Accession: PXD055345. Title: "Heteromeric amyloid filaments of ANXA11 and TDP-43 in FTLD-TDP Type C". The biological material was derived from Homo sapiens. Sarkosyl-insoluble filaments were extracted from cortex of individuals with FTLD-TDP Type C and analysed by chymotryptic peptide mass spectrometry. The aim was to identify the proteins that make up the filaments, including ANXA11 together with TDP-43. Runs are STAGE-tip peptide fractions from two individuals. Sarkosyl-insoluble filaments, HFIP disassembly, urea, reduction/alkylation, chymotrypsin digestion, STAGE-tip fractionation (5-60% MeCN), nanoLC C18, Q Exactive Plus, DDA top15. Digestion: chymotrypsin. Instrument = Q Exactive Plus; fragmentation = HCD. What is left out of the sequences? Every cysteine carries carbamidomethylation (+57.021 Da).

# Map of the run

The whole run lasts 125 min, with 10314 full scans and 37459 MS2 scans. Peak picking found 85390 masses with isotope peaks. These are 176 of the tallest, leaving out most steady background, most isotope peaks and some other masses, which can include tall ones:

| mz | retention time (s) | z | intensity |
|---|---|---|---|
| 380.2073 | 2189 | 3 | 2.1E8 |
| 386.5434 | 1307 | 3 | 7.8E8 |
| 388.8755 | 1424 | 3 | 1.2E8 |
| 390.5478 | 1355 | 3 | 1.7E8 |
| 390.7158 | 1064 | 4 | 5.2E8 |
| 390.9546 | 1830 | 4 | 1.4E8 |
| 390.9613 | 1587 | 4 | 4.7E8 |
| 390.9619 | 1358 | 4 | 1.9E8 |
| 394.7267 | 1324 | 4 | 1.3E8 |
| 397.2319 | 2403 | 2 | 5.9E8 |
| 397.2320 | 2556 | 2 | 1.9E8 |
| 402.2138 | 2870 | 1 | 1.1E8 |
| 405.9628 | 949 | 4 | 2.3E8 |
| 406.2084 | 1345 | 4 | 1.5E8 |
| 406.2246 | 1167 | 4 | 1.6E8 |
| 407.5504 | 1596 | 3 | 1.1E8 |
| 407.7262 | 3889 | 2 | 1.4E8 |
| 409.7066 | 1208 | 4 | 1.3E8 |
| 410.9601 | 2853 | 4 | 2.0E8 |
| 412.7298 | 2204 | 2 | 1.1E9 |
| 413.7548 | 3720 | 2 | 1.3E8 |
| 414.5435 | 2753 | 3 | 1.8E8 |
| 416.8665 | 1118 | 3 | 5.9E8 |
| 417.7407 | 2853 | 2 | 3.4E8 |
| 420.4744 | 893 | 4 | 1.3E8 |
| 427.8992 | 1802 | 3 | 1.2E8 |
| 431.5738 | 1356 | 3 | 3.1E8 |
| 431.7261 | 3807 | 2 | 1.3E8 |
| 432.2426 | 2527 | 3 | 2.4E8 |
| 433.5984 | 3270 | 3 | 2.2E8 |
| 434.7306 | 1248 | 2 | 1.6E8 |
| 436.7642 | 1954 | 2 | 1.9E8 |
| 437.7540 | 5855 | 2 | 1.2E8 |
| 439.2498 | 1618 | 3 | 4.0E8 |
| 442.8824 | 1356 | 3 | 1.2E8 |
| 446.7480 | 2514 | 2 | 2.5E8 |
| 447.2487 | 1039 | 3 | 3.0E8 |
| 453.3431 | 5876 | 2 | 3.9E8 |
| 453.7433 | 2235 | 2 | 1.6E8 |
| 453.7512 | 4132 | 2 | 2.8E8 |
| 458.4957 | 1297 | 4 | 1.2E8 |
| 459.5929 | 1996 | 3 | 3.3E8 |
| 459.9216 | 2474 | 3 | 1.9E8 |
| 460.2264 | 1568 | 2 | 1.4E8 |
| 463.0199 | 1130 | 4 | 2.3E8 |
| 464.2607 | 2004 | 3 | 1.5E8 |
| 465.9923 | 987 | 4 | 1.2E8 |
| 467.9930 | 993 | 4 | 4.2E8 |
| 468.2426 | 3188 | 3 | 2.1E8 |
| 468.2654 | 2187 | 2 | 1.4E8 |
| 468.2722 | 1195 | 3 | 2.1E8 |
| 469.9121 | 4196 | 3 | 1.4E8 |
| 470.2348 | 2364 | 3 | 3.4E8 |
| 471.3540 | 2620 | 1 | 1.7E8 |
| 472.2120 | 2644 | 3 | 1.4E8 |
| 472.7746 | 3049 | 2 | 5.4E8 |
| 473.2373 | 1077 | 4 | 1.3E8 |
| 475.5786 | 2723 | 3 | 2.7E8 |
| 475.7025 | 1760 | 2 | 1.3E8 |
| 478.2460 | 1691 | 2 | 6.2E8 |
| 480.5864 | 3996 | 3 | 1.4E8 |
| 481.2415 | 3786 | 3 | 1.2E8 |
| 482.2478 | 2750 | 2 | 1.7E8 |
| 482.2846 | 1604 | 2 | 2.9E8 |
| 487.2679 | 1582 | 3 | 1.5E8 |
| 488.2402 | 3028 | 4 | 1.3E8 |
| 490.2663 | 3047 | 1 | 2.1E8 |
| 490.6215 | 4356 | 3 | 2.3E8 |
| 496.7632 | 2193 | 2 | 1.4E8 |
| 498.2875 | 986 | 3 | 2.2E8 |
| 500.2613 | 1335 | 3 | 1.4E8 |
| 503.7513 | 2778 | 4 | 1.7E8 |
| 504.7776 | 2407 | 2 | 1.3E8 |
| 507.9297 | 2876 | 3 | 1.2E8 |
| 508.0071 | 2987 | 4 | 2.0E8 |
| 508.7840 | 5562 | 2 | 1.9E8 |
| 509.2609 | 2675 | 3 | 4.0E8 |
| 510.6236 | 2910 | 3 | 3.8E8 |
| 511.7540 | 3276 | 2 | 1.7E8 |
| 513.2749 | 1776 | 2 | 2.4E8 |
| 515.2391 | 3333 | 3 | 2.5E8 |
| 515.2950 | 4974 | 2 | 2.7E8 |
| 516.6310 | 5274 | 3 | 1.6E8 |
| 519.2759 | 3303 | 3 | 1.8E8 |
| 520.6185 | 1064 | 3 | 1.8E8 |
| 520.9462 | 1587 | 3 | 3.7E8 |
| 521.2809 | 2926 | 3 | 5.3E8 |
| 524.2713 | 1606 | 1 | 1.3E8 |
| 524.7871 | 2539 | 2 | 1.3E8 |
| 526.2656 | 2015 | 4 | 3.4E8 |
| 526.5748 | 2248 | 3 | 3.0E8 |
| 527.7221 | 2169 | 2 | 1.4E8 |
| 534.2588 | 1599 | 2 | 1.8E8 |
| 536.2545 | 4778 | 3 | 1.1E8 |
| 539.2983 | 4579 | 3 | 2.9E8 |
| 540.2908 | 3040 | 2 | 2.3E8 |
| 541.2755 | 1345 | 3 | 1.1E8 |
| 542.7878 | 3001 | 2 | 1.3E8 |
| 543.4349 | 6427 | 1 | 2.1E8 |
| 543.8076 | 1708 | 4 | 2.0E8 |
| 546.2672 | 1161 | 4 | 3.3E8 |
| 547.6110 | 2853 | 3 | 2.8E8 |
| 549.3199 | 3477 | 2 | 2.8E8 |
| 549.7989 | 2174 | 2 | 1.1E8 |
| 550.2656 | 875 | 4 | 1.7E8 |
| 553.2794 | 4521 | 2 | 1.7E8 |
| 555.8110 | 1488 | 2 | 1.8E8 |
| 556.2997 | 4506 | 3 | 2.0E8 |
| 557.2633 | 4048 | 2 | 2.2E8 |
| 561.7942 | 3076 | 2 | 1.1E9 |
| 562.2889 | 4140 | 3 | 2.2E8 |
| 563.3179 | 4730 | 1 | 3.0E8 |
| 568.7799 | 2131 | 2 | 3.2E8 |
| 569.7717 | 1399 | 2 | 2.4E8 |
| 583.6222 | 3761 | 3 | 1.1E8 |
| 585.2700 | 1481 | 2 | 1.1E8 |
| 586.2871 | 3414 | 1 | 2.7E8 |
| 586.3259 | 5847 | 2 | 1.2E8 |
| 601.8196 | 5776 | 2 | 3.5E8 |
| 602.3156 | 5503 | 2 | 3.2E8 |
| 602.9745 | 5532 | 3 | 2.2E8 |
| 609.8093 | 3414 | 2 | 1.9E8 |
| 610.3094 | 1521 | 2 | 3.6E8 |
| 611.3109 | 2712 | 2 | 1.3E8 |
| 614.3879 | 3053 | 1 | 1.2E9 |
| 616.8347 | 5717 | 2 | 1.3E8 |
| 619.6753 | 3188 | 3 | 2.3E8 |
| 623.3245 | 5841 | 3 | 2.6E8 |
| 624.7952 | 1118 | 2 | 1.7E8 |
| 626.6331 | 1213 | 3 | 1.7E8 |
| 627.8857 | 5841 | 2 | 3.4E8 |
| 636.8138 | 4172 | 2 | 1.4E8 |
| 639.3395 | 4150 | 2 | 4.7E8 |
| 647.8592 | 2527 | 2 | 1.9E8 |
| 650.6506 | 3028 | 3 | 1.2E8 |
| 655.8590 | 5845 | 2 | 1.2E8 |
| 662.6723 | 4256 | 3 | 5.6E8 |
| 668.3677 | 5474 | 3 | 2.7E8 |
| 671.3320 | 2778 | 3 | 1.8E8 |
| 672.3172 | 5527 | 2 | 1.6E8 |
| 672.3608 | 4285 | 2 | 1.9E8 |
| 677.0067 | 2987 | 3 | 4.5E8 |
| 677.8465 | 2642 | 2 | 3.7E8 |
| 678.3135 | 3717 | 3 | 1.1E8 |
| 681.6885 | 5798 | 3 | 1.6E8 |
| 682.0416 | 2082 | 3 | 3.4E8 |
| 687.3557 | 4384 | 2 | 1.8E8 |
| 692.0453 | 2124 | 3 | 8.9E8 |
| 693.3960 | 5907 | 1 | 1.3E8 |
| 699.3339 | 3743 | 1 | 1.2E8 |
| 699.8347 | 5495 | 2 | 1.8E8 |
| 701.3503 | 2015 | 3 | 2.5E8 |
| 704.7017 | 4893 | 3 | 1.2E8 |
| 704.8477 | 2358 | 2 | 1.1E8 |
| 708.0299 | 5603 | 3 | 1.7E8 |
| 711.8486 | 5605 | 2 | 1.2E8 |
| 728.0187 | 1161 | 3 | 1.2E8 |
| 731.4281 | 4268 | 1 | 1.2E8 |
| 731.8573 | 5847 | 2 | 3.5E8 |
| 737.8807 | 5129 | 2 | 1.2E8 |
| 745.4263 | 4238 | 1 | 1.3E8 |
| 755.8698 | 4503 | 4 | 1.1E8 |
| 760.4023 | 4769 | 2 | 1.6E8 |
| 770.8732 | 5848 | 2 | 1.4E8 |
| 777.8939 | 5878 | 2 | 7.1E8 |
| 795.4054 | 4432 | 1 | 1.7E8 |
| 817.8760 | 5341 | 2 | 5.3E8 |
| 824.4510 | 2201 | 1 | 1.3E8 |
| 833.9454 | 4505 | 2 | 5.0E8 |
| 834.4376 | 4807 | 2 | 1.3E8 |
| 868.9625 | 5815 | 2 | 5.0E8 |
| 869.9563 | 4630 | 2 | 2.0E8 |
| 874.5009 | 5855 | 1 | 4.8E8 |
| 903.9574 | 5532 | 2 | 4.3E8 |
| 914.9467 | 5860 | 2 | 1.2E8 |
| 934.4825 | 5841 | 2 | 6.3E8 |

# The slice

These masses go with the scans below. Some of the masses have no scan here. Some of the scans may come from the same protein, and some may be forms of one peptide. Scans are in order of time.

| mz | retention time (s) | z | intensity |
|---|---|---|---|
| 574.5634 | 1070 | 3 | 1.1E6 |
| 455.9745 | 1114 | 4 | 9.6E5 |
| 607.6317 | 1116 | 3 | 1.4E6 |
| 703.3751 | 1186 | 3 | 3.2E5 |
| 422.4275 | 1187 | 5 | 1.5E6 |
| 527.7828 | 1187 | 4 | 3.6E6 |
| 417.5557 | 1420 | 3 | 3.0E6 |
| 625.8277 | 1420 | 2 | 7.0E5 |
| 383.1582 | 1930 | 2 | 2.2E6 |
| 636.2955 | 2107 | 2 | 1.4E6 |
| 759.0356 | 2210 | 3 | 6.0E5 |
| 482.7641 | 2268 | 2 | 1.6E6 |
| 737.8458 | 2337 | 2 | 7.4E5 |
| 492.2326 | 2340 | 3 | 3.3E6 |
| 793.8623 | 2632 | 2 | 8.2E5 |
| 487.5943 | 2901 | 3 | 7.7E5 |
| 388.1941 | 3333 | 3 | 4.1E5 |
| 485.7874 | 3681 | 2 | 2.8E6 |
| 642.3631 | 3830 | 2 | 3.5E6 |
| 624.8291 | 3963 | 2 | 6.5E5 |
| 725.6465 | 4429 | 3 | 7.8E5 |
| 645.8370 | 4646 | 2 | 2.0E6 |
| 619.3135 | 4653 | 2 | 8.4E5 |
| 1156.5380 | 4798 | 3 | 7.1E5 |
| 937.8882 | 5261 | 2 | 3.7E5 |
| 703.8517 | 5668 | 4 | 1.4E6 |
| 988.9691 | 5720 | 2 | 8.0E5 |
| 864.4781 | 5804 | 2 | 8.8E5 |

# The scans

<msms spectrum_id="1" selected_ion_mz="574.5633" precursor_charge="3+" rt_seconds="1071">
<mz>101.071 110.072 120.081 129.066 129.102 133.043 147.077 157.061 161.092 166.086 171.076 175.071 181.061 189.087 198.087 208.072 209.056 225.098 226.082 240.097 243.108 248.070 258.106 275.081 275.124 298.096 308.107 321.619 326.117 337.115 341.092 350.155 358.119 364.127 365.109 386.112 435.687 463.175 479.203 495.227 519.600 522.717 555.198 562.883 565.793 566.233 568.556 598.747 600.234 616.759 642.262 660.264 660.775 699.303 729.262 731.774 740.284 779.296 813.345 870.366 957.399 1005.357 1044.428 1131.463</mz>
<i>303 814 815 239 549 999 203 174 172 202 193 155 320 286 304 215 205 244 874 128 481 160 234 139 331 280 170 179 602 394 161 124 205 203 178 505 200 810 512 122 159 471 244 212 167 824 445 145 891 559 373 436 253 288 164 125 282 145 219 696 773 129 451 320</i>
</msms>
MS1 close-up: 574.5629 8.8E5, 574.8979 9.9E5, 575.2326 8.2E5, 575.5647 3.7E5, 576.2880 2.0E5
Peak labels: 166.086 (y1 +F), 326.117 (y2 +C), 463.175 (y3 +H), 600.234 (y4 +H), 699.303 (y5 +V), 350.155 (y5(2+)), 813.345 (y6 +N), 870.366 (y7 +G), 435.687 (y7(2+)), 957.399 (y8 +S), 479.203 (y8(2+)), 1044.428 (y9 +S), 522.717 (y9(2+)), 1131.463 (y10 +S), 566.233 (y10(2+)), 616.759 (y11(2+) +T), 740.284 (y13(2+) +CS), 243.108 (b2 +QN), 308.107 (y2-H2O), 731.774 (y13-NH3(2+)), 225.098 (b2-H2O), 226.082 (b2-NH3), 386.112 (b3-NH3), 101.071 (a1), 568.556 (precursor-H2O(3+)), 147.077 (SS-CO internal), 157.061 (SS-H2O internal), 161.092 (ST-CO internal), 171.076 (ST-H2O internal), 175.071 (SS internal), 189.087 (ST internal), 248.070 (CS internal), 275.081 (NC internal), 275.124 (HH internal), 298.096 (HC internal), 110.072 (H immonium), 120.081 (F immonium), 133.043 (C(cam) immonium)
Possible identities: {"QNCSTSSSGNVHHCF": "99%"}
Protein: Peripheral myelin protein 22 (PMP22, Q01453)

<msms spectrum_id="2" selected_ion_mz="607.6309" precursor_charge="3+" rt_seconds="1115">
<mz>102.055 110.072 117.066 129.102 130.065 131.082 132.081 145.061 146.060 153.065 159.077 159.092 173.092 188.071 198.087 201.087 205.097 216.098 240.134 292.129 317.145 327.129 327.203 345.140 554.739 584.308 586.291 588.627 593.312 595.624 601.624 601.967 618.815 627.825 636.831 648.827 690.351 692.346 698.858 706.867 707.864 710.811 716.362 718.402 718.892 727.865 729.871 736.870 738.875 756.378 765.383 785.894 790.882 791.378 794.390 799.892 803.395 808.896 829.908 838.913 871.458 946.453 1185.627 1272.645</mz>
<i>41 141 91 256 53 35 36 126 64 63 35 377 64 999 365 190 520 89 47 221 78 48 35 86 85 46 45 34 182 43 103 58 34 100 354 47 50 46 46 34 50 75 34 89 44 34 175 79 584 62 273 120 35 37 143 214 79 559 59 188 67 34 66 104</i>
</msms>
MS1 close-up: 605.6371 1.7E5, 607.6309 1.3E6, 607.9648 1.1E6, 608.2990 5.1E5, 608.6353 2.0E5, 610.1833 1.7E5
Peak labels: 205.097 (y1 +W), 292.129 (y2 +S), 690.351 (y12(2+)), 738.875 (y13(2+) +P), 803.395 (y14(2+) +E), 838.913 (y15(2+) +A), 588.627 (y16(3+) +S), 145.061 (b2 +GS), 216.098 (b3 +A), 345.140 (b4 +E), 707.864 (b14(2+)), 765.383 (b15(2+) +D), 808.896 (b16(2+) +S), 729.871 (y13-H2O(2+)), 794.390 (y14-H2O(2+)), 829.908 (y15-H2O(2+)), 198.087 (b3-H2O), 327.129 (b4-H2O), 698.858 (b14-H2O(2+)), 756.378 (b15-H2O(2+)), 799.892 (b16-H2O(2+)), 117.066 (a2), 317.145 (a4), 601.624 (precursor-H2O(3+)), 131.082 (SA-CO internal), 159.077 (SA internal), 173.092 (AE-CO internal), 201.087 (AE internal), 327.203 (PTK internal), 102.055 (E immonium), 159.092 (W immonium)
Possible identities: {"GSAEPTKTRKSPSSDSW": "90%"}
Protein: ADP-ribosylation factor GTPase-activating protein 1 (ARFGAP1, Q8N6T3)

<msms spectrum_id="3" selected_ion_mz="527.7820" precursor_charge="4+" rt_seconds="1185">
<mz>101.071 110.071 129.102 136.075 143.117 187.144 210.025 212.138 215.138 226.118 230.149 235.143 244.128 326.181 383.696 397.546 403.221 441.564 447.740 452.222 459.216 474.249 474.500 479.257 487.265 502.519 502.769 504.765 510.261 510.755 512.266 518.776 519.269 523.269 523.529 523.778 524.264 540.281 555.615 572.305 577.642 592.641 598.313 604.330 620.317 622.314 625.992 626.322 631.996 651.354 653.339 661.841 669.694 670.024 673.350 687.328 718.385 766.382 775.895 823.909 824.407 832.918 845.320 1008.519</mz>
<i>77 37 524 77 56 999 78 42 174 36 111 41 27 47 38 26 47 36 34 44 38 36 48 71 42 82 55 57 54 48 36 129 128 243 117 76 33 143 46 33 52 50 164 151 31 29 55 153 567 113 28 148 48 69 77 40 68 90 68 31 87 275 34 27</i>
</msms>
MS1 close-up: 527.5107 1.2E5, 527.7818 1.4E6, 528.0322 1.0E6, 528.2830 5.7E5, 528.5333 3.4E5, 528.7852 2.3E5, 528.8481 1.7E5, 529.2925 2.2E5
Peak labels: 452.222 (y3 +NRY), 651.354 (y5 +KA), 326.181 (y5(2+)), 766.382 (y6 +D), 383.696 (y6(2+)), 447.740 (y7(2+) +K), 1008.519 (y8 +N), 504.765 (y8(2+)), 540.281 (y9(2+) +A), 604.330 (y10(2+) +K), 403.221 (y10(3+)), 661.841 (y11(2+) +D), 441.564 (y11(3+)), 718.385 (y12(2+) +L), 479.257 (y12(3+)), 775.895 (y13(2+) +D), 832.918 (y14(2+) +N), 555.615 (y14(3+)), 598.313 (y15(3+) +K), 631.996 (y16(3+) +T), 474.249 (y16(4+)), 669.694 (y17(3+) +L), 502.519 (y17(4+)), 215.138 (b2 +TL), 673.350 (b6), 823.909 (y14-H2O(2+)), 824.407 (y14-NH3(2+)), 187.144 (a2), 523.529 (precursor-NH3(4+)), 212.138 (TK-H2O internal), 230.149 (TK internal), 244.128 (DK internal), 459.216 (TKND internal), 136.075 (Y immonium), 474.500 (y16(4+) 13C), 502.769 (y17(4+) 13C), 523.778 (precursor-NH3(4+) 13C), 670.024 (y17(3+) 13C)
Possible identities: {"TLTKNDLDKANKDKANRY": "99%"}
Protein: Phosphatidylinositol 3,4,5-trisphosphate 3-phosphatase and dual-specificity protein phosphatase PTEN (PTEN, P60484)

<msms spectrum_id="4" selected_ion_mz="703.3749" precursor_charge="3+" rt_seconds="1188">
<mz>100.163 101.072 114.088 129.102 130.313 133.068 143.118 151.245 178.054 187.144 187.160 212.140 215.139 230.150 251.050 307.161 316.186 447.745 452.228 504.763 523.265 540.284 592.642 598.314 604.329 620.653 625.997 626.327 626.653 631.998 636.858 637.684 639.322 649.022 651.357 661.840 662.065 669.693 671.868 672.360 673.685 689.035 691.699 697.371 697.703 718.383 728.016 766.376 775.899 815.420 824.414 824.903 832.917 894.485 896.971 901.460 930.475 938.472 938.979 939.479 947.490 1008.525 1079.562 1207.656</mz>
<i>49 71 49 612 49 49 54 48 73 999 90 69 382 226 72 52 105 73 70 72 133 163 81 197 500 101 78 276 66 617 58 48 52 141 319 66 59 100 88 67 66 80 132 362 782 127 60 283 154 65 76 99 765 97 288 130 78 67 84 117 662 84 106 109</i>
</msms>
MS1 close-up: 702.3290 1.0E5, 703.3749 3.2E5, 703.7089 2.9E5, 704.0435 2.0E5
Same neutral mass as scan 3, in a different charge state and at about the same time. Recurring here: that scan's y10(2+), y11(2+), y12(2+), y13(2+), y14(2+), y15(3+), y16(3+) and y17(3+).
Peak labels: 452.228 (y3 +NRY), 523.265 (y4 +A), 651.357 (y5 +K), 766.376 (y6 +D), 894.485 (y7 +K), 447.745 (y7(2+)), 1008.525 (y8 +N), 504.763 (y8(2+)), 1079.562 (y9 +A), 540.284 (y9(2+)), 1207.656 (y10 +K), 604.329 (y10(2+)), 661.840 (y11(2+) +D), 718.383 (y12(2+) +L), 775.899 (y13(2+) +D), 832.917 (y14(2+) +N), 896.971 (y15(2+) +K), 598.314 (y15(3+)), 947.490 (y16(2+) +T), 631.998 (y16(3+)), 669.693 (y17(3+) +L), 215.139 (b2 +TL), 316.186 (b3 +T), 901.460 (b8), 671.868 (b12(2+)), 824.414 (y14-NH3(2+)), 938.472 (y16-H2O(2+)), 938.979 (y16-NH3(2+)), 187.144 (a2), 697.371 (precursor-H2O(3+)), 697.703 (precursor-NH3(3+)), 212.140 (TK-H2O internal), 230.150 (TK internal), 939.479 (y16-NH3(2+) 13C)
Possible identities: {"TLTKNDLDKANKDKANRY": "99%"}
Protein: Phosphatidylinositol 3,4,5-trisphosphate 3-phosphatase and dual-specificity protein phosphatase PTEN (PTEN, P60484)

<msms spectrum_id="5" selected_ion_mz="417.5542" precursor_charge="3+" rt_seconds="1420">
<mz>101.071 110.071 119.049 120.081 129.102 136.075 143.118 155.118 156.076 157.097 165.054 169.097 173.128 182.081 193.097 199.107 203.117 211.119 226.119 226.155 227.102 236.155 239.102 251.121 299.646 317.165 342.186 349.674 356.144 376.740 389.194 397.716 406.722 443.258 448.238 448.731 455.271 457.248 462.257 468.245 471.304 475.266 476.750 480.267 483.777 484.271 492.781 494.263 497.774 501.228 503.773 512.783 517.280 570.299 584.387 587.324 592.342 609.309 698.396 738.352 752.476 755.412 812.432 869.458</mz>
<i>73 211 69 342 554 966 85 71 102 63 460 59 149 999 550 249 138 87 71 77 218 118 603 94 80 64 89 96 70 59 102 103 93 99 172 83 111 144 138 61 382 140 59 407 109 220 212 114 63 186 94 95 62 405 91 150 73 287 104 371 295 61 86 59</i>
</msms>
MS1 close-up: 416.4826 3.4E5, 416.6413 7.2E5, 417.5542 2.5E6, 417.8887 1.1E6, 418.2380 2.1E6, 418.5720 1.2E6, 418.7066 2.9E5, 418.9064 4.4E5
Peak labels: 182.081 (y1 +Y), 239.102 (y2 +G), 342.186 (b3 +ARN), 455.271 (b4 +L), 570.299 (b5 +D), 698.396 (b6 +K), 812.432 (b7 +N), 406.722 (b7(2+)), 457.248 (b8(2+) +T), 211.119 (b2-NH3), 397.716 (b7-H2O(2+)), 448.238 (b8-H2O(2+)), 448.731 (b8-NH3(2+)), 497.774 (b9-H2O(2+)), 443.258 (KNTV internal), 136.075 (Y immonium)
Possible identities: {"ARNLDKNTVGY": "99%"}
Protein: DnaJ homolog subfamily C member 11 (DNAJC11, Q9NVH1)

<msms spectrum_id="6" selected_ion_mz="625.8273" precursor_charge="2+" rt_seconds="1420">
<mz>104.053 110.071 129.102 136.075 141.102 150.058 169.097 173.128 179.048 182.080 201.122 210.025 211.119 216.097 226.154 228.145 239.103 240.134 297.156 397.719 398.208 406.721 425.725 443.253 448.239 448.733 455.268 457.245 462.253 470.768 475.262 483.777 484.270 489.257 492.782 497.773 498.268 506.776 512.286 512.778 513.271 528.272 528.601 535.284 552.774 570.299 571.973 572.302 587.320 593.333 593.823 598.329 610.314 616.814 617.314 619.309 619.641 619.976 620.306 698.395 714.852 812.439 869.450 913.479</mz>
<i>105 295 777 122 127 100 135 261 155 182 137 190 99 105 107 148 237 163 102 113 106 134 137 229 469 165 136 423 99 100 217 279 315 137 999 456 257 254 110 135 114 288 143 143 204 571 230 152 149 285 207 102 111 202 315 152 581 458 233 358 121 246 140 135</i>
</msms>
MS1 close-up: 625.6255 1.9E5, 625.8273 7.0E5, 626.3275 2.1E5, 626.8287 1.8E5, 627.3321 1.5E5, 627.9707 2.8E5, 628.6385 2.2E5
The same neutral mass as scan 5, at another charge and at about the same time. Shared peaks include that scan's b4, b5, b6, b7, b7(2+), b8(2+), y1 and y2.
Peak labels: 182.080 (y1 +Y), 239.103 (y2 +G), 228.145 (b2 +AR), 455.268 (b4 +NL), 570.299 (b5 +D), 698.395 (b6 +K), 812.439 (b7 +N), 406.721 (b7(2+)), 913.479 (b8 +T), 457.245 (b8(2+)), 506.776 (b9(2+) +V), 535.284 (b10(2+) +G), 211.119 (b2-NH3), 397.719 (b7-H2O(2+)), 398.208 (b7-NH3(2+)), 448.239 (b8-H2O(2+)), 448.733 (b8-NH3(2+)), 497.773 (b9-H2O(2+)), 498.268 (b9-NH3(2+)), 616.814 (precursor-H2O(2+)), 617.314 (precursor-NH3(2+)), 136.075 (Y immonium)
Possible identities: {"ARNLDKNTVGY": "99%"}
Protein: DnaJ homolog subfamily C member 11 (DNAJC11, Q9NVH1)

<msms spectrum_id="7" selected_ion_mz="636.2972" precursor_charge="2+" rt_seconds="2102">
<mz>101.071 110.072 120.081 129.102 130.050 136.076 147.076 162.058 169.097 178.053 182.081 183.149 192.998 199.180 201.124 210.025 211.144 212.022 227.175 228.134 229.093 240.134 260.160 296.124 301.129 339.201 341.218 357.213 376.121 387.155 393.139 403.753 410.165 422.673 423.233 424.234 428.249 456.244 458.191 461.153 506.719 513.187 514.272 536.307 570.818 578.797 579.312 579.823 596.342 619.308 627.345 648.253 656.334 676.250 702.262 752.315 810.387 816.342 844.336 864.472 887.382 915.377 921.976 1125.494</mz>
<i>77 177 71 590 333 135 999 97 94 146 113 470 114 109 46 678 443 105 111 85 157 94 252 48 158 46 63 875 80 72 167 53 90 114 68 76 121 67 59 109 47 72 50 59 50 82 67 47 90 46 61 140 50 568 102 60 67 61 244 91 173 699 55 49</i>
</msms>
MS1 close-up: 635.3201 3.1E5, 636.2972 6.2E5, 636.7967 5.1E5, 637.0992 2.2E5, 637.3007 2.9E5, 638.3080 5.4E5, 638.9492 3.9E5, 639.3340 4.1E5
Peak labels: 147.076 (y1 +Q), 260.160 (y2 +L), 357.213 (y3 +P), 428.249 (y4 +A), 596.342 (y6 +PA), 301.129 (b2 +YH), 676.250 (b6), 387.155 (b7(2+) +P), 844.336 (b8 +A), 422.673 (b8(2+)), 915.377 (b9 +A), 458.191 (b9(2+)), 506.719 (b10(2+) +P), 130.050 (y1-NH3), 339.201 (y3-H2O), 579.312 (y6-NH3), 648.253 (a6), 816.342 (a8), 887.382 (a9), 169.097 (AP internal), 183.149 (PL-CO internal), 211.144 (PL internal), 240.134 (APA internal), 101.071 (Q immonium), 110.072 (H immonium), 136.076 (Y immonium)
Possible identities: {"YHCSGAPAAPLQ": "90%"}

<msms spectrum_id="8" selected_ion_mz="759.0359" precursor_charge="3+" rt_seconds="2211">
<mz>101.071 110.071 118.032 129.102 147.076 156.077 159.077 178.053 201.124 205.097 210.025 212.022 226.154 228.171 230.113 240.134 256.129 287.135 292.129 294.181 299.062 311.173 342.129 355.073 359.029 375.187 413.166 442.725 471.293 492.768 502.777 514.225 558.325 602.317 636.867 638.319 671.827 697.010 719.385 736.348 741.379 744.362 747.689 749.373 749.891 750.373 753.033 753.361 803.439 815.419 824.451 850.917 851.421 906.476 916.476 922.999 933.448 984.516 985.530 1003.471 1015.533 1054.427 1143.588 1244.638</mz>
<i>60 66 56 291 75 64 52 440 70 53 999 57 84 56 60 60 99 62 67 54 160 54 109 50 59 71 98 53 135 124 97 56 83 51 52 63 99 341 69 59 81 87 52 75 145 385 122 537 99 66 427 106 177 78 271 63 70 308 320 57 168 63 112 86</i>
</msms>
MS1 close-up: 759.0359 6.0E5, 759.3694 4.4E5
Peak labels: 205.097 (y1 +W), 292.129 (y2 +S), 933.448 (y8), 442.725 (b7(2+)), 671.827 (b11(2+)), 753.033 (precursor-H2O(3+)), 753.361 (precursor-NH3(3+)), 101.071 (Q immonium)
Possible identities: {"NRQNQSRESLEQAQSRASW": "55%"}
Protein: Rap guanine nucleotide exchange factor 2 (RAPGEF2, Q9Y4G8), if the peptide is right

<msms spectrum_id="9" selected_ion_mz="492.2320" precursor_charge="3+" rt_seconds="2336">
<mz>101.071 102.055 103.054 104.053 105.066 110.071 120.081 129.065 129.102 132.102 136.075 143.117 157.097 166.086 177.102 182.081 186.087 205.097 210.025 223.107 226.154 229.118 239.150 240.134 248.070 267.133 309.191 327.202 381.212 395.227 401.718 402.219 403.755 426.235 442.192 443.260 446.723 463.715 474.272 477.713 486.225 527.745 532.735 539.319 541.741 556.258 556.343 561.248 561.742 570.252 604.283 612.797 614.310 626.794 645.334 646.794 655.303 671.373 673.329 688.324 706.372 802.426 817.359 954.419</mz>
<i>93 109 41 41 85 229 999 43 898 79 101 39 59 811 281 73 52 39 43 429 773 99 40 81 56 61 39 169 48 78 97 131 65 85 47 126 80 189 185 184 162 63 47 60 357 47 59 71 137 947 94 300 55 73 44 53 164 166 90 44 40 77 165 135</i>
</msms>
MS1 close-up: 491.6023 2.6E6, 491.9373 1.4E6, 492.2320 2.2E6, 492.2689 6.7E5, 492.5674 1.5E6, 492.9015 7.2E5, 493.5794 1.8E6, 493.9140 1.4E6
Peak labels: 166.086 (y1 +F), 223.107 (y2 +G), 614.310 (y11(2+)), 248.070 (b2 +SC), 688.324 (b6), 817.359 (b7 +E), 954.419 (b8 +H), 477.713 (b8(2+)), 541.741 (b9(2+) +Q), 570.252 (b10(2+) +G), 626.794 (b11(2+) +I), 655.303 (b12(2+) +G), 205.097 (y2-H2O), 532.735 (b9-H2O(2+)), 561.248 (b10-H2O(2+)), 561.742 (b10-NH3(2+)), 646.794 (b12-NH3(2+)), 486.225 (precursor-H2O(3+)), 186.087 (AN internal), 101.071 (Q immonium), 102.055 (E immonium), 110.071 (H immonium), 120.081 (F immonium)
Possible identities: {"SCVRANEHQGIGF": "99%"}
Protein: Regulator of nonsense transcripts 1 (UPF1, Q92900)

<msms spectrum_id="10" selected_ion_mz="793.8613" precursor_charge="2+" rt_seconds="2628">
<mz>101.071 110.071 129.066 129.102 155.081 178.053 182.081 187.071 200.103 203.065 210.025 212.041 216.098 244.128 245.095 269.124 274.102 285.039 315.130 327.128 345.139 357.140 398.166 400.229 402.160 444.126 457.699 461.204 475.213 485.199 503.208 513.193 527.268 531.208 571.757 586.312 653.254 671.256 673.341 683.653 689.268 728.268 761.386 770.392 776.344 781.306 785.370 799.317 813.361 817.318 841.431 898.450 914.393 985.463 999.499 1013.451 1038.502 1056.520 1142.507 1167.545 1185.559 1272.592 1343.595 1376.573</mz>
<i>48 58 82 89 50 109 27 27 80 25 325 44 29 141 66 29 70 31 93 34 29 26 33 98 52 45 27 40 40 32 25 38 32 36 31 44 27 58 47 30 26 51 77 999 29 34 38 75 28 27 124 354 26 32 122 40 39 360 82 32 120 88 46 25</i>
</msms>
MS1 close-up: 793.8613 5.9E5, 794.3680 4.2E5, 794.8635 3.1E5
Peak labels: 244.128 (y2 +PQ), 400.229 (y3 +R), 586.312 (y4 +W), 673.341 (y5 +S), 770.392 (y6 +P), 841.431 (y7 +A), 898.450 (y8 +G), 999.499 (y9 +T), 1056.520 (y10 +G), 1185.559 (y11 +E), 1272.592 (y12 +S), 129.066 (b2 +GA), 200.103 (b3 +A), 315.130 (b4 +D), 402.160 (b5 +S), 531.208 (b6 +E), 689.268 (b8 +GT), 914.393 (b11 +GAP), 1343.595 (b14 +SWR), 1038.502 (y10-H2O), 1167.545 (y11-H2O), 513.193 (b6-H2O), 671.256 (b8-H2O), 799.317 (b10-H2O), 101.071 (a2), 503.208 (a6), 187.071 (AD internal), 203.065 (DS internal), 216.098 (GTG internal), 274.102 (ADS internal), 345.139 (AADS internal), 527.268 (PSWR internal)
Possible identities: {"GAADSEGTGAPSWRPQ": "99%"}
Protein: Ras-interacting protein 1 (RASIP1, Q5U651)

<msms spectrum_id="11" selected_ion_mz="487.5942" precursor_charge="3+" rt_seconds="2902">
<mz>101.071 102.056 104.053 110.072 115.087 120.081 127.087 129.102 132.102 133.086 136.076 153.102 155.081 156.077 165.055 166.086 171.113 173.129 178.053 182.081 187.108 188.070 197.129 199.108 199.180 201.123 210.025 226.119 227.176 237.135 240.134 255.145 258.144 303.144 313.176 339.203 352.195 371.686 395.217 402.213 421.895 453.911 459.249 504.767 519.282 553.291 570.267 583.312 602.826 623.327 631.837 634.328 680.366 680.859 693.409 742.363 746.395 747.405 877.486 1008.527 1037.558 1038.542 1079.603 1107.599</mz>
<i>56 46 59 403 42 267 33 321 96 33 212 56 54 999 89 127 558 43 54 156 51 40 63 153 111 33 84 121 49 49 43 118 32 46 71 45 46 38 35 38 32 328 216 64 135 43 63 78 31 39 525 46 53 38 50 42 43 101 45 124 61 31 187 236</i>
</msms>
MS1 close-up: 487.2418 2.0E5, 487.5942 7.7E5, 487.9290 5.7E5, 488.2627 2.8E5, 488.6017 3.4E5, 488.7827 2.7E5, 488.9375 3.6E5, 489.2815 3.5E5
Peak labels: 156.077 (y1 +H), 255.145 (y2 +V), 570.267 (y5 +PSM), 1037.558 (y9), 519.282 (y9(2+)), 583.312 (y10(2+) +Q), 631.837 (y11(2+) +P), 680.366 (y12(2+) +P), 453.911 (y12(3+)), 199.108 (b2 +TP), 237.135 (y2-H2O), 623.327 (y11-NH3(2+)), 171.113 (a2), 226.119 (PQ internal), 693.409 (PQPRTL internal), 101.071 (Q immonium), 104.053 (M immonium), 110.072 (H immonium)
Possible identities: {"TPPQPRTLPSMVH": "99%"}
Protein: ADP-ribosylation factor GTPase-activating protein 1 (ARFGAP1, Q8N6T3)

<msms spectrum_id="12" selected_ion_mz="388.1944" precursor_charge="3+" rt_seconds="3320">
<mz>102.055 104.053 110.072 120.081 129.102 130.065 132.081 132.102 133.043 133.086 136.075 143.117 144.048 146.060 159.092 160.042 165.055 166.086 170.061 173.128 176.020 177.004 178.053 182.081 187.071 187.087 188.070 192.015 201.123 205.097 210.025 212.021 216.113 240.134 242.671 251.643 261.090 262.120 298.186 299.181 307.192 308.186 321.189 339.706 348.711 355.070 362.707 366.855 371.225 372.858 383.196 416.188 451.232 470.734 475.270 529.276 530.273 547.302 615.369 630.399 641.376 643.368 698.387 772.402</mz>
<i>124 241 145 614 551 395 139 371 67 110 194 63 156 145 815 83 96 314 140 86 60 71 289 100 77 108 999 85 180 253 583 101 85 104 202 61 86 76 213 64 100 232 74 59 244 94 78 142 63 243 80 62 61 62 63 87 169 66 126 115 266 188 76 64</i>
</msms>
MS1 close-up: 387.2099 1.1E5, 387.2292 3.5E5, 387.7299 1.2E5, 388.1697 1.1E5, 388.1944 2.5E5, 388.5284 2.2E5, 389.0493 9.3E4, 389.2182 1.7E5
Peak labels: 205.097 (y1 +W), 262.120 (y2 +G), 641.376 (b6), 321.189 (b6(2+)), 772.402 (b7 +M), 451.232 (b8(2+) +E), 187.087 (y1-H2O), 470.734 (b9-H2O(2+)), 102.055 (E immonium), 104.053 (M immonium), 159.092 (W immonium)
Possible identities: {"GKRGLEMEGW": "90%"}
Protein: DnaJ homolog subfamily C member 11 (DNAJC11, Q9NVH1)

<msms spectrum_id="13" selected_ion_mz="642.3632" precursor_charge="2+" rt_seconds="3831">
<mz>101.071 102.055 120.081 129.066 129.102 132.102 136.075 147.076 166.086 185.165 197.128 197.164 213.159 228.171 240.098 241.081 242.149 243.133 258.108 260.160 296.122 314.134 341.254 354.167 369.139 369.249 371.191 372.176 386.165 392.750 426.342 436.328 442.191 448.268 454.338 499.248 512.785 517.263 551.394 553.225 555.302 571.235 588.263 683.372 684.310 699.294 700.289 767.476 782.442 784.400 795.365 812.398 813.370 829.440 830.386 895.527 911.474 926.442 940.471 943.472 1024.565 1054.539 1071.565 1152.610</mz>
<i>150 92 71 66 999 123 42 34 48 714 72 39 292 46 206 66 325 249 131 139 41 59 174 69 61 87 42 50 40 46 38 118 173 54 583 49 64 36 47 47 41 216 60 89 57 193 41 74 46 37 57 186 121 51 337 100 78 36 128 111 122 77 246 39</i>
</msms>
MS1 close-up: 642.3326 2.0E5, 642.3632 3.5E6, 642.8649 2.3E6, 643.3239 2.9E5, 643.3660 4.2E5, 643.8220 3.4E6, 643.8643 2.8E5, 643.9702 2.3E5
Peak labels: 132.102 (y1 +L), 260.160 (y2 +Q), 517.263 (y4 +QE), 830.386 (y7 +PSE), 943.472 (y8 +I), 1071.565 (y9 +K), 213.159 (b2 +LV), 341.254 (b3 +K), 454.338 (b4 +I), 551.394 (b5 +P), 895.527 (b8 +SEQ), 448.268 (b8(2+)), 1024.565 (b9 +E), 512.785 (b9(2+)), 242.149 (y2-H2O), 243.133 (y2-NH3), 371.191 (y3-H2O), 372.176 (y3-NH3), 499.248 (y4-H2O), 813.370 (y7-NH3), 926.442 (y8-NH3), 1054.539 (y9-NH3), 436.328 (b4-H2O), 185.165 (a2), 426.342 (a4), 228.171 (VK internal), 240.098 (EQ-H2O internal), 258.108 (EQ internal), 296.122 (PSE-H2O internal), 314.134 (PSE internal), 386.165 (QEQ internal), 442.191 (PSEQ internal), 571.235 (PSEQE internal), 699.294 (PSEQEQ internal), 101.071 (Q immonium), 102.055 (E immonium)
Possible identities: {"LVKIPSEQEQL": "99%"}
Protein: Regulator of nonsense transcripts 1 (UPF1, Q92900)

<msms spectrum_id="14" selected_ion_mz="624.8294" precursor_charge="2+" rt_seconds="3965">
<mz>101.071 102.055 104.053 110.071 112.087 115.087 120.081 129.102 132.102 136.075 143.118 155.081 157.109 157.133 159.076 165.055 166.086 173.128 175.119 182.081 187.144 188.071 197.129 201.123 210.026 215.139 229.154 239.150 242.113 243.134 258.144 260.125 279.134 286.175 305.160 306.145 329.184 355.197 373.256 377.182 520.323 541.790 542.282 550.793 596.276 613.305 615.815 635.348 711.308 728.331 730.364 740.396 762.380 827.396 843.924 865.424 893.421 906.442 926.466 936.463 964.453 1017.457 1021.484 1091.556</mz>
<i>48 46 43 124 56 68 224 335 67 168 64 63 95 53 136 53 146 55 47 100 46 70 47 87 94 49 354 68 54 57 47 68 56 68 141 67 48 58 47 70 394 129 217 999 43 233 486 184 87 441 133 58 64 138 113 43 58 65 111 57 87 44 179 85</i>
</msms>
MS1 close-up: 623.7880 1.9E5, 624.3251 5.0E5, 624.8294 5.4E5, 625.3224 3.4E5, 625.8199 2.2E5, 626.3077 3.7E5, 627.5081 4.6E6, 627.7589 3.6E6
Peak labels: 166.086 (y1 +F), 520.323 (y4 +VVR), 635.348 (y5 +D), 1091.556 (y9), 613.305 (b5), 728.331 (b6 +D), 827.396 (b7 +V), 926.466 (b8 +V), 541.790 (b9(2+) +R), 305.160 (y2-NH3), 596.276 (b5-NH3), 711.308 (b6-NH3), 615.815 (precursor-NH3(2+)), 112.087 (R-NH3 immonium), 120.081 (F immonium)
Possible identities: {"RNNIDDVVRF picked at isotope +1": "99%"}
Protein: Phosphatidylinositol 3,4,5-trisphosphate 3-phosphatase and dual-specificity protein phosphatase PTEN (PTEN, P60484)

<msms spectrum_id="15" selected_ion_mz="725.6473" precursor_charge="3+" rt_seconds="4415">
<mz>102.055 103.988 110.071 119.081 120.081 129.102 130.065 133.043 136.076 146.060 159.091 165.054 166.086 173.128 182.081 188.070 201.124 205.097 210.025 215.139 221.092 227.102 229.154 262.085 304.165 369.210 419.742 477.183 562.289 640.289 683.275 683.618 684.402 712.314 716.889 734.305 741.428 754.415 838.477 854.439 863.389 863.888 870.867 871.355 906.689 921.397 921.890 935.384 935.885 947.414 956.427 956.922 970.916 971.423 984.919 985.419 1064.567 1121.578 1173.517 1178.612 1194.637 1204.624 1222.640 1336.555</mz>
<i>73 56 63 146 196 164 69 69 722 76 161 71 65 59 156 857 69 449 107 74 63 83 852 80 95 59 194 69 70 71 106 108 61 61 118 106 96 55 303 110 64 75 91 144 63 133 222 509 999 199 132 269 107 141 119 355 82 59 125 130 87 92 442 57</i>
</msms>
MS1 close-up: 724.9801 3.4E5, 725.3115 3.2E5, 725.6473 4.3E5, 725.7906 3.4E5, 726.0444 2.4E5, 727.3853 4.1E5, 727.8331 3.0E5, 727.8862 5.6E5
Peak labels: 205.097 (y1 +W), 304.165 (y2 +V), 863.389 (y14(2+)), 956.427 (y16(2+) +AD), 262.085 (b2 +TC), 734.305 (b13(2+)), 870.867 (b15(2+) +SW), 935.384 (b16(2+) +E), 984.919 (b17(2+) +V), 947.414 (y16-H2O(2+)), 102.055 (E immonium), 133.043 (C(cam) immonium), 159.091 (W immonium), 863.888 (y14(2+) 13C), 935.885 (b16(2+) 13C), 956.922 (y16(2+) 13C), 985.419 (b17(2+) 13C)
Possible identities: {"TCADTSTERRSSDSWEVW picked at isotope +2": "90%"}
Protein: ADP-ribosylation factor GTPase-activating protein 1 (ARFGAP1, Q8N6T3)

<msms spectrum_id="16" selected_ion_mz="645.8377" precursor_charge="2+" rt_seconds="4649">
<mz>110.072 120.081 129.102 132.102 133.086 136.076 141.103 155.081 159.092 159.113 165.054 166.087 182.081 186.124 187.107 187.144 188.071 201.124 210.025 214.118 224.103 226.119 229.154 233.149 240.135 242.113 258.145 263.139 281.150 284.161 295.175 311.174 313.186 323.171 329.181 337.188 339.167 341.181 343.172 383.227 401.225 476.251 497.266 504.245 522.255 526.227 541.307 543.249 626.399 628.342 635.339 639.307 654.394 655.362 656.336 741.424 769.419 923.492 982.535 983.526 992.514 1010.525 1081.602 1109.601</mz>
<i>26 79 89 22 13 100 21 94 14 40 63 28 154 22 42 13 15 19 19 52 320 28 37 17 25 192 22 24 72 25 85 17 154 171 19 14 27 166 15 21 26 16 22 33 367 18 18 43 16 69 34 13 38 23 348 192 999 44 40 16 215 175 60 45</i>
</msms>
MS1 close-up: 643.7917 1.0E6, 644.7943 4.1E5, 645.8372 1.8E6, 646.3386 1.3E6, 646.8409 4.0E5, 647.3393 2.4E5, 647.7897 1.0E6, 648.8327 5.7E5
Peak labels: 182.081 (y1 +Y), 281.150 (y2 +V), 522.255 (y5 +PGS), 635.339 (y6 +I), 343.172 (b3 +DAR), 543.249 (b5 +EA), 656.336 (b6 +I), 769.419 (b7 +I), 923.492 (b9 +PG), 1010.525 (b10 +S), 1109.601 (b11 +V), 263.139 (y2-H2O), 504.245 (y5-H2O), 526.227 (b5-NH3), 639.307 (b6-NH3), 992.514 (b10-H2O), 628.342 (a6), 741.424 (a7), 982.535 (a10), 1081.602 (a11), 155.081 (PG internal), 159.113 (SV-CO internal), 187.107 (SV internal), 224.103 (PGS-H2O internal), 242.113 (PGS internal), 341.181 (PGSV internal), 136.076 (Y immonium)
Possible identities: {"DAREAIIPGSVY": "99%"}
Protein: Regulator of nonsense transcripts 1 (UPF1, Q92900)

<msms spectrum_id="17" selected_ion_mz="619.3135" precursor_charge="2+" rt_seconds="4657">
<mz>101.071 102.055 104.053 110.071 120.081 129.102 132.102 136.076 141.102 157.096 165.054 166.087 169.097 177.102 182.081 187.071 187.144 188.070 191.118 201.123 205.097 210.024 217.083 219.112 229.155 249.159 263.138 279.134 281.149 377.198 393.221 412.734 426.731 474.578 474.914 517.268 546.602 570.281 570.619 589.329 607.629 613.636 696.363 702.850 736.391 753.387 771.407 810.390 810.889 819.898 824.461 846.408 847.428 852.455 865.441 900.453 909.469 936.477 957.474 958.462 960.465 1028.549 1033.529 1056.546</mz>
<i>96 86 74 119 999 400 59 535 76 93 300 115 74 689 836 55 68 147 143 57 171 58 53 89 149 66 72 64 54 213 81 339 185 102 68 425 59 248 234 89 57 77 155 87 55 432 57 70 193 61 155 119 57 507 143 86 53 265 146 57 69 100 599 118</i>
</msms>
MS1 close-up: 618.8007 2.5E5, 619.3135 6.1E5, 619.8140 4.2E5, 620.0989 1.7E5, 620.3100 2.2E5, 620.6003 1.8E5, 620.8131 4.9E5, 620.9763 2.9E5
Peak labels: 182.081 (y1 +Y), 281.149 (y2 +V), 736.391 (y6), 865.441 (y7 +E), 936.477 (y8 +A), 1033.529 (y9 +P), 517.268 (y9(2+)), 205.097 (b2 +GF), 771.407 (b7), 900.453 (b8 +E), 957.474 (b9 +G), 1056.546 (b10 +V), 263.138 (y2-H2O), 847.428 (y7-H2O), 177.102 (a2), 1028.549 (a10), 129.102 (GV-CO internal), 141.102 (PA-CO internal), 157.096 (GV internal), 169.097 (PA internal), 187.071 (EG internal), 696.363 (PAERLE internal), 102.055 (E immonium), 120.081 (F immonium), 136.076 (Y immonium)
Possible identities: {"GFPAERLEGVY": "99%"}
Protein: Phosphatidylinositol 3,4,5-trisphosphate 3-phosphatase and dual-specificity protein phosphatase PTEN (PTEN, P60484)

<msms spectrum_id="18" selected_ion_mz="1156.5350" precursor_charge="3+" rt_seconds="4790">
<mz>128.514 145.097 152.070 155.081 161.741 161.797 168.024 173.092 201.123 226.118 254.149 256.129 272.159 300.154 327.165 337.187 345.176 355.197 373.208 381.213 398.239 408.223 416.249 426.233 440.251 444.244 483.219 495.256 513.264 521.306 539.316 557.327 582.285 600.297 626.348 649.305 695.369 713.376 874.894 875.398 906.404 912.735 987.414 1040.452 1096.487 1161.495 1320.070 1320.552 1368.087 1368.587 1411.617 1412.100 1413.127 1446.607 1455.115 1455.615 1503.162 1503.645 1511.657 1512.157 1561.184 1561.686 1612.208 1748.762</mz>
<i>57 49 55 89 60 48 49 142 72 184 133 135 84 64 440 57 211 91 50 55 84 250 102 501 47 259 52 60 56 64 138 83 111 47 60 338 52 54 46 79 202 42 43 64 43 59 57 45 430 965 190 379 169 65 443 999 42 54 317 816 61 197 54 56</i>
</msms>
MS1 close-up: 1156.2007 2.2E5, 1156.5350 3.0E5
Peak labels: 649.305 (y6), 906.404 (y9 +AAD), 1748.762 (y17), 874.894 (y17(2+)), 1040.452 (y20(2+) +SQ[Deamidated]D), 1161.495 (y22(2+) +EL), 1320.070 (y25(2+) +STE), 1368.587 (y26(2+) +P), 1412.100 (y27(2+) +S), 1455.615 (y28(2+) +S), 1512.157 (y29(2+) +I), 1561.686 (y30(2+) +V), 1612.208 (y31(2+) +T), 173.092 (b2 +AT), 345.176 (b4 +AT), 444.244 (b5 +V), 557.327 (b6 +I), 1446.607 (y28-H2O(2+)), 1503.162 (y29-H2O(2+)), 1503.645 (y29-NH3(2+)), 155.081 (b2-H2O), 226.118 (b3-H2O), 327.165 (b4-H2O), 426.233 (b5-H2O), 539.316 (b6-H2O), 626.348 (b7-H2O), 713.376 (b8-H2O), 145.097 (a2), 416.249 (a5), 201.123 (TV internal), 254.149 (ATV-H2O internal), 272.159 (ATV internal), 300.154 (LDA internal), 373.208 (TATV internal), 875.398 (y17(2+) 13C)
Possible identities: {"ATATVISSPSTEELSQ[Deamidated]DQGDRASLDAADSGRGSW picked at isotope +1": "75%", "ATATVISSPSTEELSQDQ[Deamidated]GDRASLDAADSGRGSW picked at isotope +1": "15%"}
Protein: Rap guanine nucleotide exchange factor 2 (RAPGEF2, Q9Y4G8)

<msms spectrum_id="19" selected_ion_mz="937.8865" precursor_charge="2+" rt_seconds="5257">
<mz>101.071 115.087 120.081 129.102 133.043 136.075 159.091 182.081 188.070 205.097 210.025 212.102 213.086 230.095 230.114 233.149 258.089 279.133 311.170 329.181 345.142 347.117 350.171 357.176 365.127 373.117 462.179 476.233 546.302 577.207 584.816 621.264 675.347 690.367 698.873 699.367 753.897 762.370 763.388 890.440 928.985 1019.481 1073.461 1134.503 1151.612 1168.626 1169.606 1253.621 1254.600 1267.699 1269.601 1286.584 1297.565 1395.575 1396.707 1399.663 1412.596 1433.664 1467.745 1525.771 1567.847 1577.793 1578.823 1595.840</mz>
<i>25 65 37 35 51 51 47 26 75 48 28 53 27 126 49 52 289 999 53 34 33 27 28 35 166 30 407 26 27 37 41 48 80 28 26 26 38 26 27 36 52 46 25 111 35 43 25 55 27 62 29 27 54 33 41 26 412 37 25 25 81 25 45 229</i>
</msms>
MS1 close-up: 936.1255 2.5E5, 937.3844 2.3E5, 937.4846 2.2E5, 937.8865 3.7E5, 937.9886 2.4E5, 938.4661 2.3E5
Peak labels: 205.097 (y1 +W), 365.127 (y2 +C), 462.179 (y3 +P), 577.207 (y4 +D), 546.302 (b4), 675.347 (b5 +E), 762.370 (b6 +S), 890.440 (b7 +Q), 1019.481 (b8 +E), 1134.503 (b9 +D), 1297.565 (b10 +Y), 1412.596 (b11 +D), 347.117 (y2-H2O), 1395.575 (b11-NH3), 345.142 (ESQ internal), 373.117 (DPC internal), 101.071 (Q immonium), 120.081 (F immonium), 133.043 (C(cam) immonium), 136.075 (Y immonium), 159.091 (W immonium)
Possible identities: {"REFLESQEDYDPCW picked at isotope +1": "99%"}
Protein: ADP-ribosylation factor GTPase-activating protein 1 (ARFGAP1, Q8N6T3)

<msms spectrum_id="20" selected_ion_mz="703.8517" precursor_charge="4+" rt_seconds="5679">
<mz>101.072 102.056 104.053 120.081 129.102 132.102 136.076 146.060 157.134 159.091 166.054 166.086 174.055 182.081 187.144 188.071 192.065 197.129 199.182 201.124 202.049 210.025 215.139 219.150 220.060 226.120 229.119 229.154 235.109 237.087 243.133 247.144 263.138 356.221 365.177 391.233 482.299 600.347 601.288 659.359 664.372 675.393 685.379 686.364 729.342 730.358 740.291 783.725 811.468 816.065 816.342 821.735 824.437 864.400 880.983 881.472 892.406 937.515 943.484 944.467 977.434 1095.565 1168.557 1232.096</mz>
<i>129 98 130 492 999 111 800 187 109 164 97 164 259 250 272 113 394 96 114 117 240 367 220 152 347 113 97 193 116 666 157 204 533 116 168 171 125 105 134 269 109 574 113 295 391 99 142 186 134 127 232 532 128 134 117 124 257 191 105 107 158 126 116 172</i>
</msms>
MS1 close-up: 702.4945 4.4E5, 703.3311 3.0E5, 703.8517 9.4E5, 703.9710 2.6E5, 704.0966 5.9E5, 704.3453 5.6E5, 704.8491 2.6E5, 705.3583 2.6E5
Peak labels: 166.086 (y1 +F), 263.138 (y2 +P), 391.233 (y3 +K), 601.288 (b5), 729.342 (b6 +Q), 365.177 (b6(2+)), 892.406 (b7 +Y), 977.434 (b16(2+)), 101.072 (Q immonium), 102.056 (E immonium), 120.081 (F immonium), 136.076 (Y immonium)
Possible identities: {"NCRVAQYPFEDHNPPQLELIKPF": "90%"}
Protein: Phosphatidylinositol 3,4,5-trisphosphate 3-phosphatase and dual-specificity protein phosphatase PTEN (PTEN, P60484)

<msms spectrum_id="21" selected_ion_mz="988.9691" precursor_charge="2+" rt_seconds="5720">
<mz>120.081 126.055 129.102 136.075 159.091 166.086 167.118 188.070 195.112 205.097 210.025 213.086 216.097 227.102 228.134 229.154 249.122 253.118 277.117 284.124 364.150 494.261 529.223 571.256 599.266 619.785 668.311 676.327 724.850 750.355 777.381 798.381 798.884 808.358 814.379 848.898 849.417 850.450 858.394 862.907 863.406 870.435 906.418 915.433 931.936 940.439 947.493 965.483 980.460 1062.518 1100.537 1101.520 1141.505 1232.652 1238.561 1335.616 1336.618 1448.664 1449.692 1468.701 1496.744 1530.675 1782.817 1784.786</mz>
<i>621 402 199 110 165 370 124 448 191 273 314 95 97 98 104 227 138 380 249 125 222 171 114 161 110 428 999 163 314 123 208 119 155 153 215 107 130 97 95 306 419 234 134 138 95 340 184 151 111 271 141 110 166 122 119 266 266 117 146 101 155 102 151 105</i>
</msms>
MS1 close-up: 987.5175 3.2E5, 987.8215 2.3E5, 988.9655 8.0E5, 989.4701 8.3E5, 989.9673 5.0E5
Peak labels: 166.086 (y1 +F), 253.118 (y2 +S), 529.223 (y4 +FE), 1782.817 (y16), 940.439 (y17(2+) +P), 195.112 (b2 +PP), 777.381 (b7), 947.493 (b9 +AV), 1062.518 (b10 +D), 1335.616 (b13 +TGD), 668.311 (b13(2+)), 724.850 (b14(2+) +I), 798.381 (b15(2+) +F), 862.907 (b16(2+) +E), 906.418 (b17(2+) +S), 364.150 (y3-H2O), 167.118 (a2), 980.460 (precursor-NH3(2+)), 249.122 (FE-CO internal), 277.117 (FE internal), 120.081 (F immonium), 798.884 (b15(2+) 13C), 863.406 (b16(2+) 13C), 1336.618 (b13 13C)
Possible identities: {"PPPAEREAVDTGDIFESF": "99%"}
Protein: Ras-interacting protein 1 (RASIP1, Q5U651)

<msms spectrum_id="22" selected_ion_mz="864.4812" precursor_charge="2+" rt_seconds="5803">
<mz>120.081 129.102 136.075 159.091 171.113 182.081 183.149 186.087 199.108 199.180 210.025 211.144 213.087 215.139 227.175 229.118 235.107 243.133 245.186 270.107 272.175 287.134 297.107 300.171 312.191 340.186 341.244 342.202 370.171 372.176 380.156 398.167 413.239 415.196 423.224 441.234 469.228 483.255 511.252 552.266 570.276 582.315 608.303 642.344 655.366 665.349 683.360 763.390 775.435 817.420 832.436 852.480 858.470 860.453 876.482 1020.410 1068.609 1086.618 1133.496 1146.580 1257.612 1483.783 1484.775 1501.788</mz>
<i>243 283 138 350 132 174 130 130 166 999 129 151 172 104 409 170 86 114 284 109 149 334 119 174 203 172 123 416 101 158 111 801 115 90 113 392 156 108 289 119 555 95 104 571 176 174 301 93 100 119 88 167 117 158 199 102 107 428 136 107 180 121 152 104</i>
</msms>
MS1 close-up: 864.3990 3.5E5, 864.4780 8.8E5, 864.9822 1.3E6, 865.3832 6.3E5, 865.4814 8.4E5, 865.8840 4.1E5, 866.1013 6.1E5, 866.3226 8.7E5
Peak labels: 245.186 (y2 +IL), 642.344 (y6), 852.480 (y8 +PL), 1501.788 (y14), 227.175 (b2 +LI), 342.202 (b3 +D), 775.435 (b7), 876.482 (b8 +T), 1086.618 (b10 +PL), 1483.783 (b14), 413.239 (y4-NH3), 858.470 (b8-H2O), 1068.609 (b10-H2O), 199.180 (a2), 270.107 (PDG internal), 312.191 (TPL internal), 398.167 (PDGQ internal), 423.224 (PLPD internal), 511.252 (PDGQI internal), 608.303 (PLPDGQ internal), 120.081 (F immonium), 1484.775 (b14 13C)
Possible identities: {"LIDFGKTTPLPDGQIL": "90%"}
Protein: Inositol-trisphosphate 3-kinase A (ITPKA, P23677)

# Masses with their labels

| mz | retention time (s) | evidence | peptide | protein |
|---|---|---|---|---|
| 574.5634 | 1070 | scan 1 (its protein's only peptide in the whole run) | QNCSTSSSGNVHHCF | PMP22 (rests on one peptide) |
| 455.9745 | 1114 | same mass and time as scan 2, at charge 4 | GSAEPTKTRKSPSSDSW | ARFGAP1 |
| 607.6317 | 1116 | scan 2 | GSAEPTKTRKSPSSDSW | ARFGAP1 |
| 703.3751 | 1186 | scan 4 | TLTKNDLDKANKDKANRY | PTEN |
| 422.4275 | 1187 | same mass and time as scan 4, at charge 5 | TLTKNDLDKANKDKANRY | PTEN |
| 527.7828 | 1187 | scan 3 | TLTKNDLDKANKDKANRY | PTEN |
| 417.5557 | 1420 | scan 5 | ARNLDKNTVGY | DNAJC11 |
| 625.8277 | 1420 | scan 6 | ARNLDKNTVGY | DNAJC11 |
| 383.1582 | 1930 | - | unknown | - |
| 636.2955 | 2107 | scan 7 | YHCSGAPAAPLQ | - |
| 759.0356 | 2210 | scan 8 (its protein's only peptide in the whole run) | NRQNQSRESLEQAQSRASW (uncertain) | RAPGEF2, if the peptide is right (rests on one peptide) |
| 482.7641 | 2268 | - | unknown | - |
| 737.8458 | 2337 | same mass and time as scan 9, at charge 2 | SCVRANEHQGIGF | UPF1 |
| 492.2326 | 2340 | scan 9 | SCVRANEHQGIGF | UPF1 |
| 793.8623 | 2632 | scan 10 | GAADSEGTGAPSWRPQ | RASIP1 |
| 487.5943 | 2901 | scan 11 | TPPQPRTLPSMVH | ARFGAP1 |
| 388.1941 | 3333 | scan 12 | GKRGLEMEGW | DNAJC11 |
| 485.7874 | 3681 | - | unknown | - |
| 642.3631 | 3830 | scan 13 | LVKIPSEQEQL | UPF1 |
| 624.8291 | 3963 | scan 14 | RNNIDDVVRF picked at isotope +1 | PTEN |
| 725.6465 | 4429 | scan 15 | TCADTSTERRSSDSWEVW picked at isotope +2 | ARFGAP1 |
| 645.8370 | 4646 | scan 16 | DAREAIIPGSVY | UPF1 |
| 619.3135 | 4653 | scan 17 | GFPAERLEGVY | PTEN |
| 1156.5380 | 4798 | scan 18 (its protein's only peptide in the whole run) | ATATVISSPSTEELSQ[Deamidated]DQGDRASLDAADSGRGSW picked at isotope +1 (uncertain) | RAPGEF2 (rests on one peptide) |
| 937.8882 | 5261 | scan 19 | REFLESQEDYDPCW picked at isotope +1 | ARFGAP1 |
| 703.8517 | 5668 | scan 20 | NCRVAQYPFEDHNPPQLELIKPF | PTEN |
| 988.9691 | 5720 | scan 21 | PPPAEREAVDTGDIFESF | RASIP1 |
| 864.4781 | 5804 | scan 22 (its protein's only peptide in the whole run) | LIDFGKTTPLPDGQIL | ITPKA (rests on one peptide) |

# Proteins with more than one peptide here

- Scans 2, 11, 15 and 19: 4 peptides of ADP-ribosylation factor GTPase-activating protein 1 (ARFGAP1, Q8N6T3). These scans cover residues 84-97, 135-147 and 333-367 of its 406 residues.
- Scans 3, 4, 14, 17 and 20: 4 peptides of Phosphatidylinositol 3,4,5-trisphosphate 3-phosphatase and dual-specificity protein phosphatase PTEN (PTEN, P60484). These scans cover residues 36-56, 82-104 and 319-336 of its 403 residues.
- Scans 5, 6 and 12: 2 peptides of DnaJ homolog subfamily C member 11 (DNAJC11, Q9NVH1). These scans cover residues 82-91 and 259-269 of its 559 residues.
- Scans 9, 13 and 16: 3 peptides of Regulator of nonsense transcripts 1 (UPF1, Q92900). These scans cover residues 242-252, 851-863 and 947-958 of its 1129 residues.
- Scans 10 and 21: 2 peptides of Ras-interacting protein 1 (RASIP1, Q5U651). These scans cover residues 269-284 and 887-904 of its 963 residues.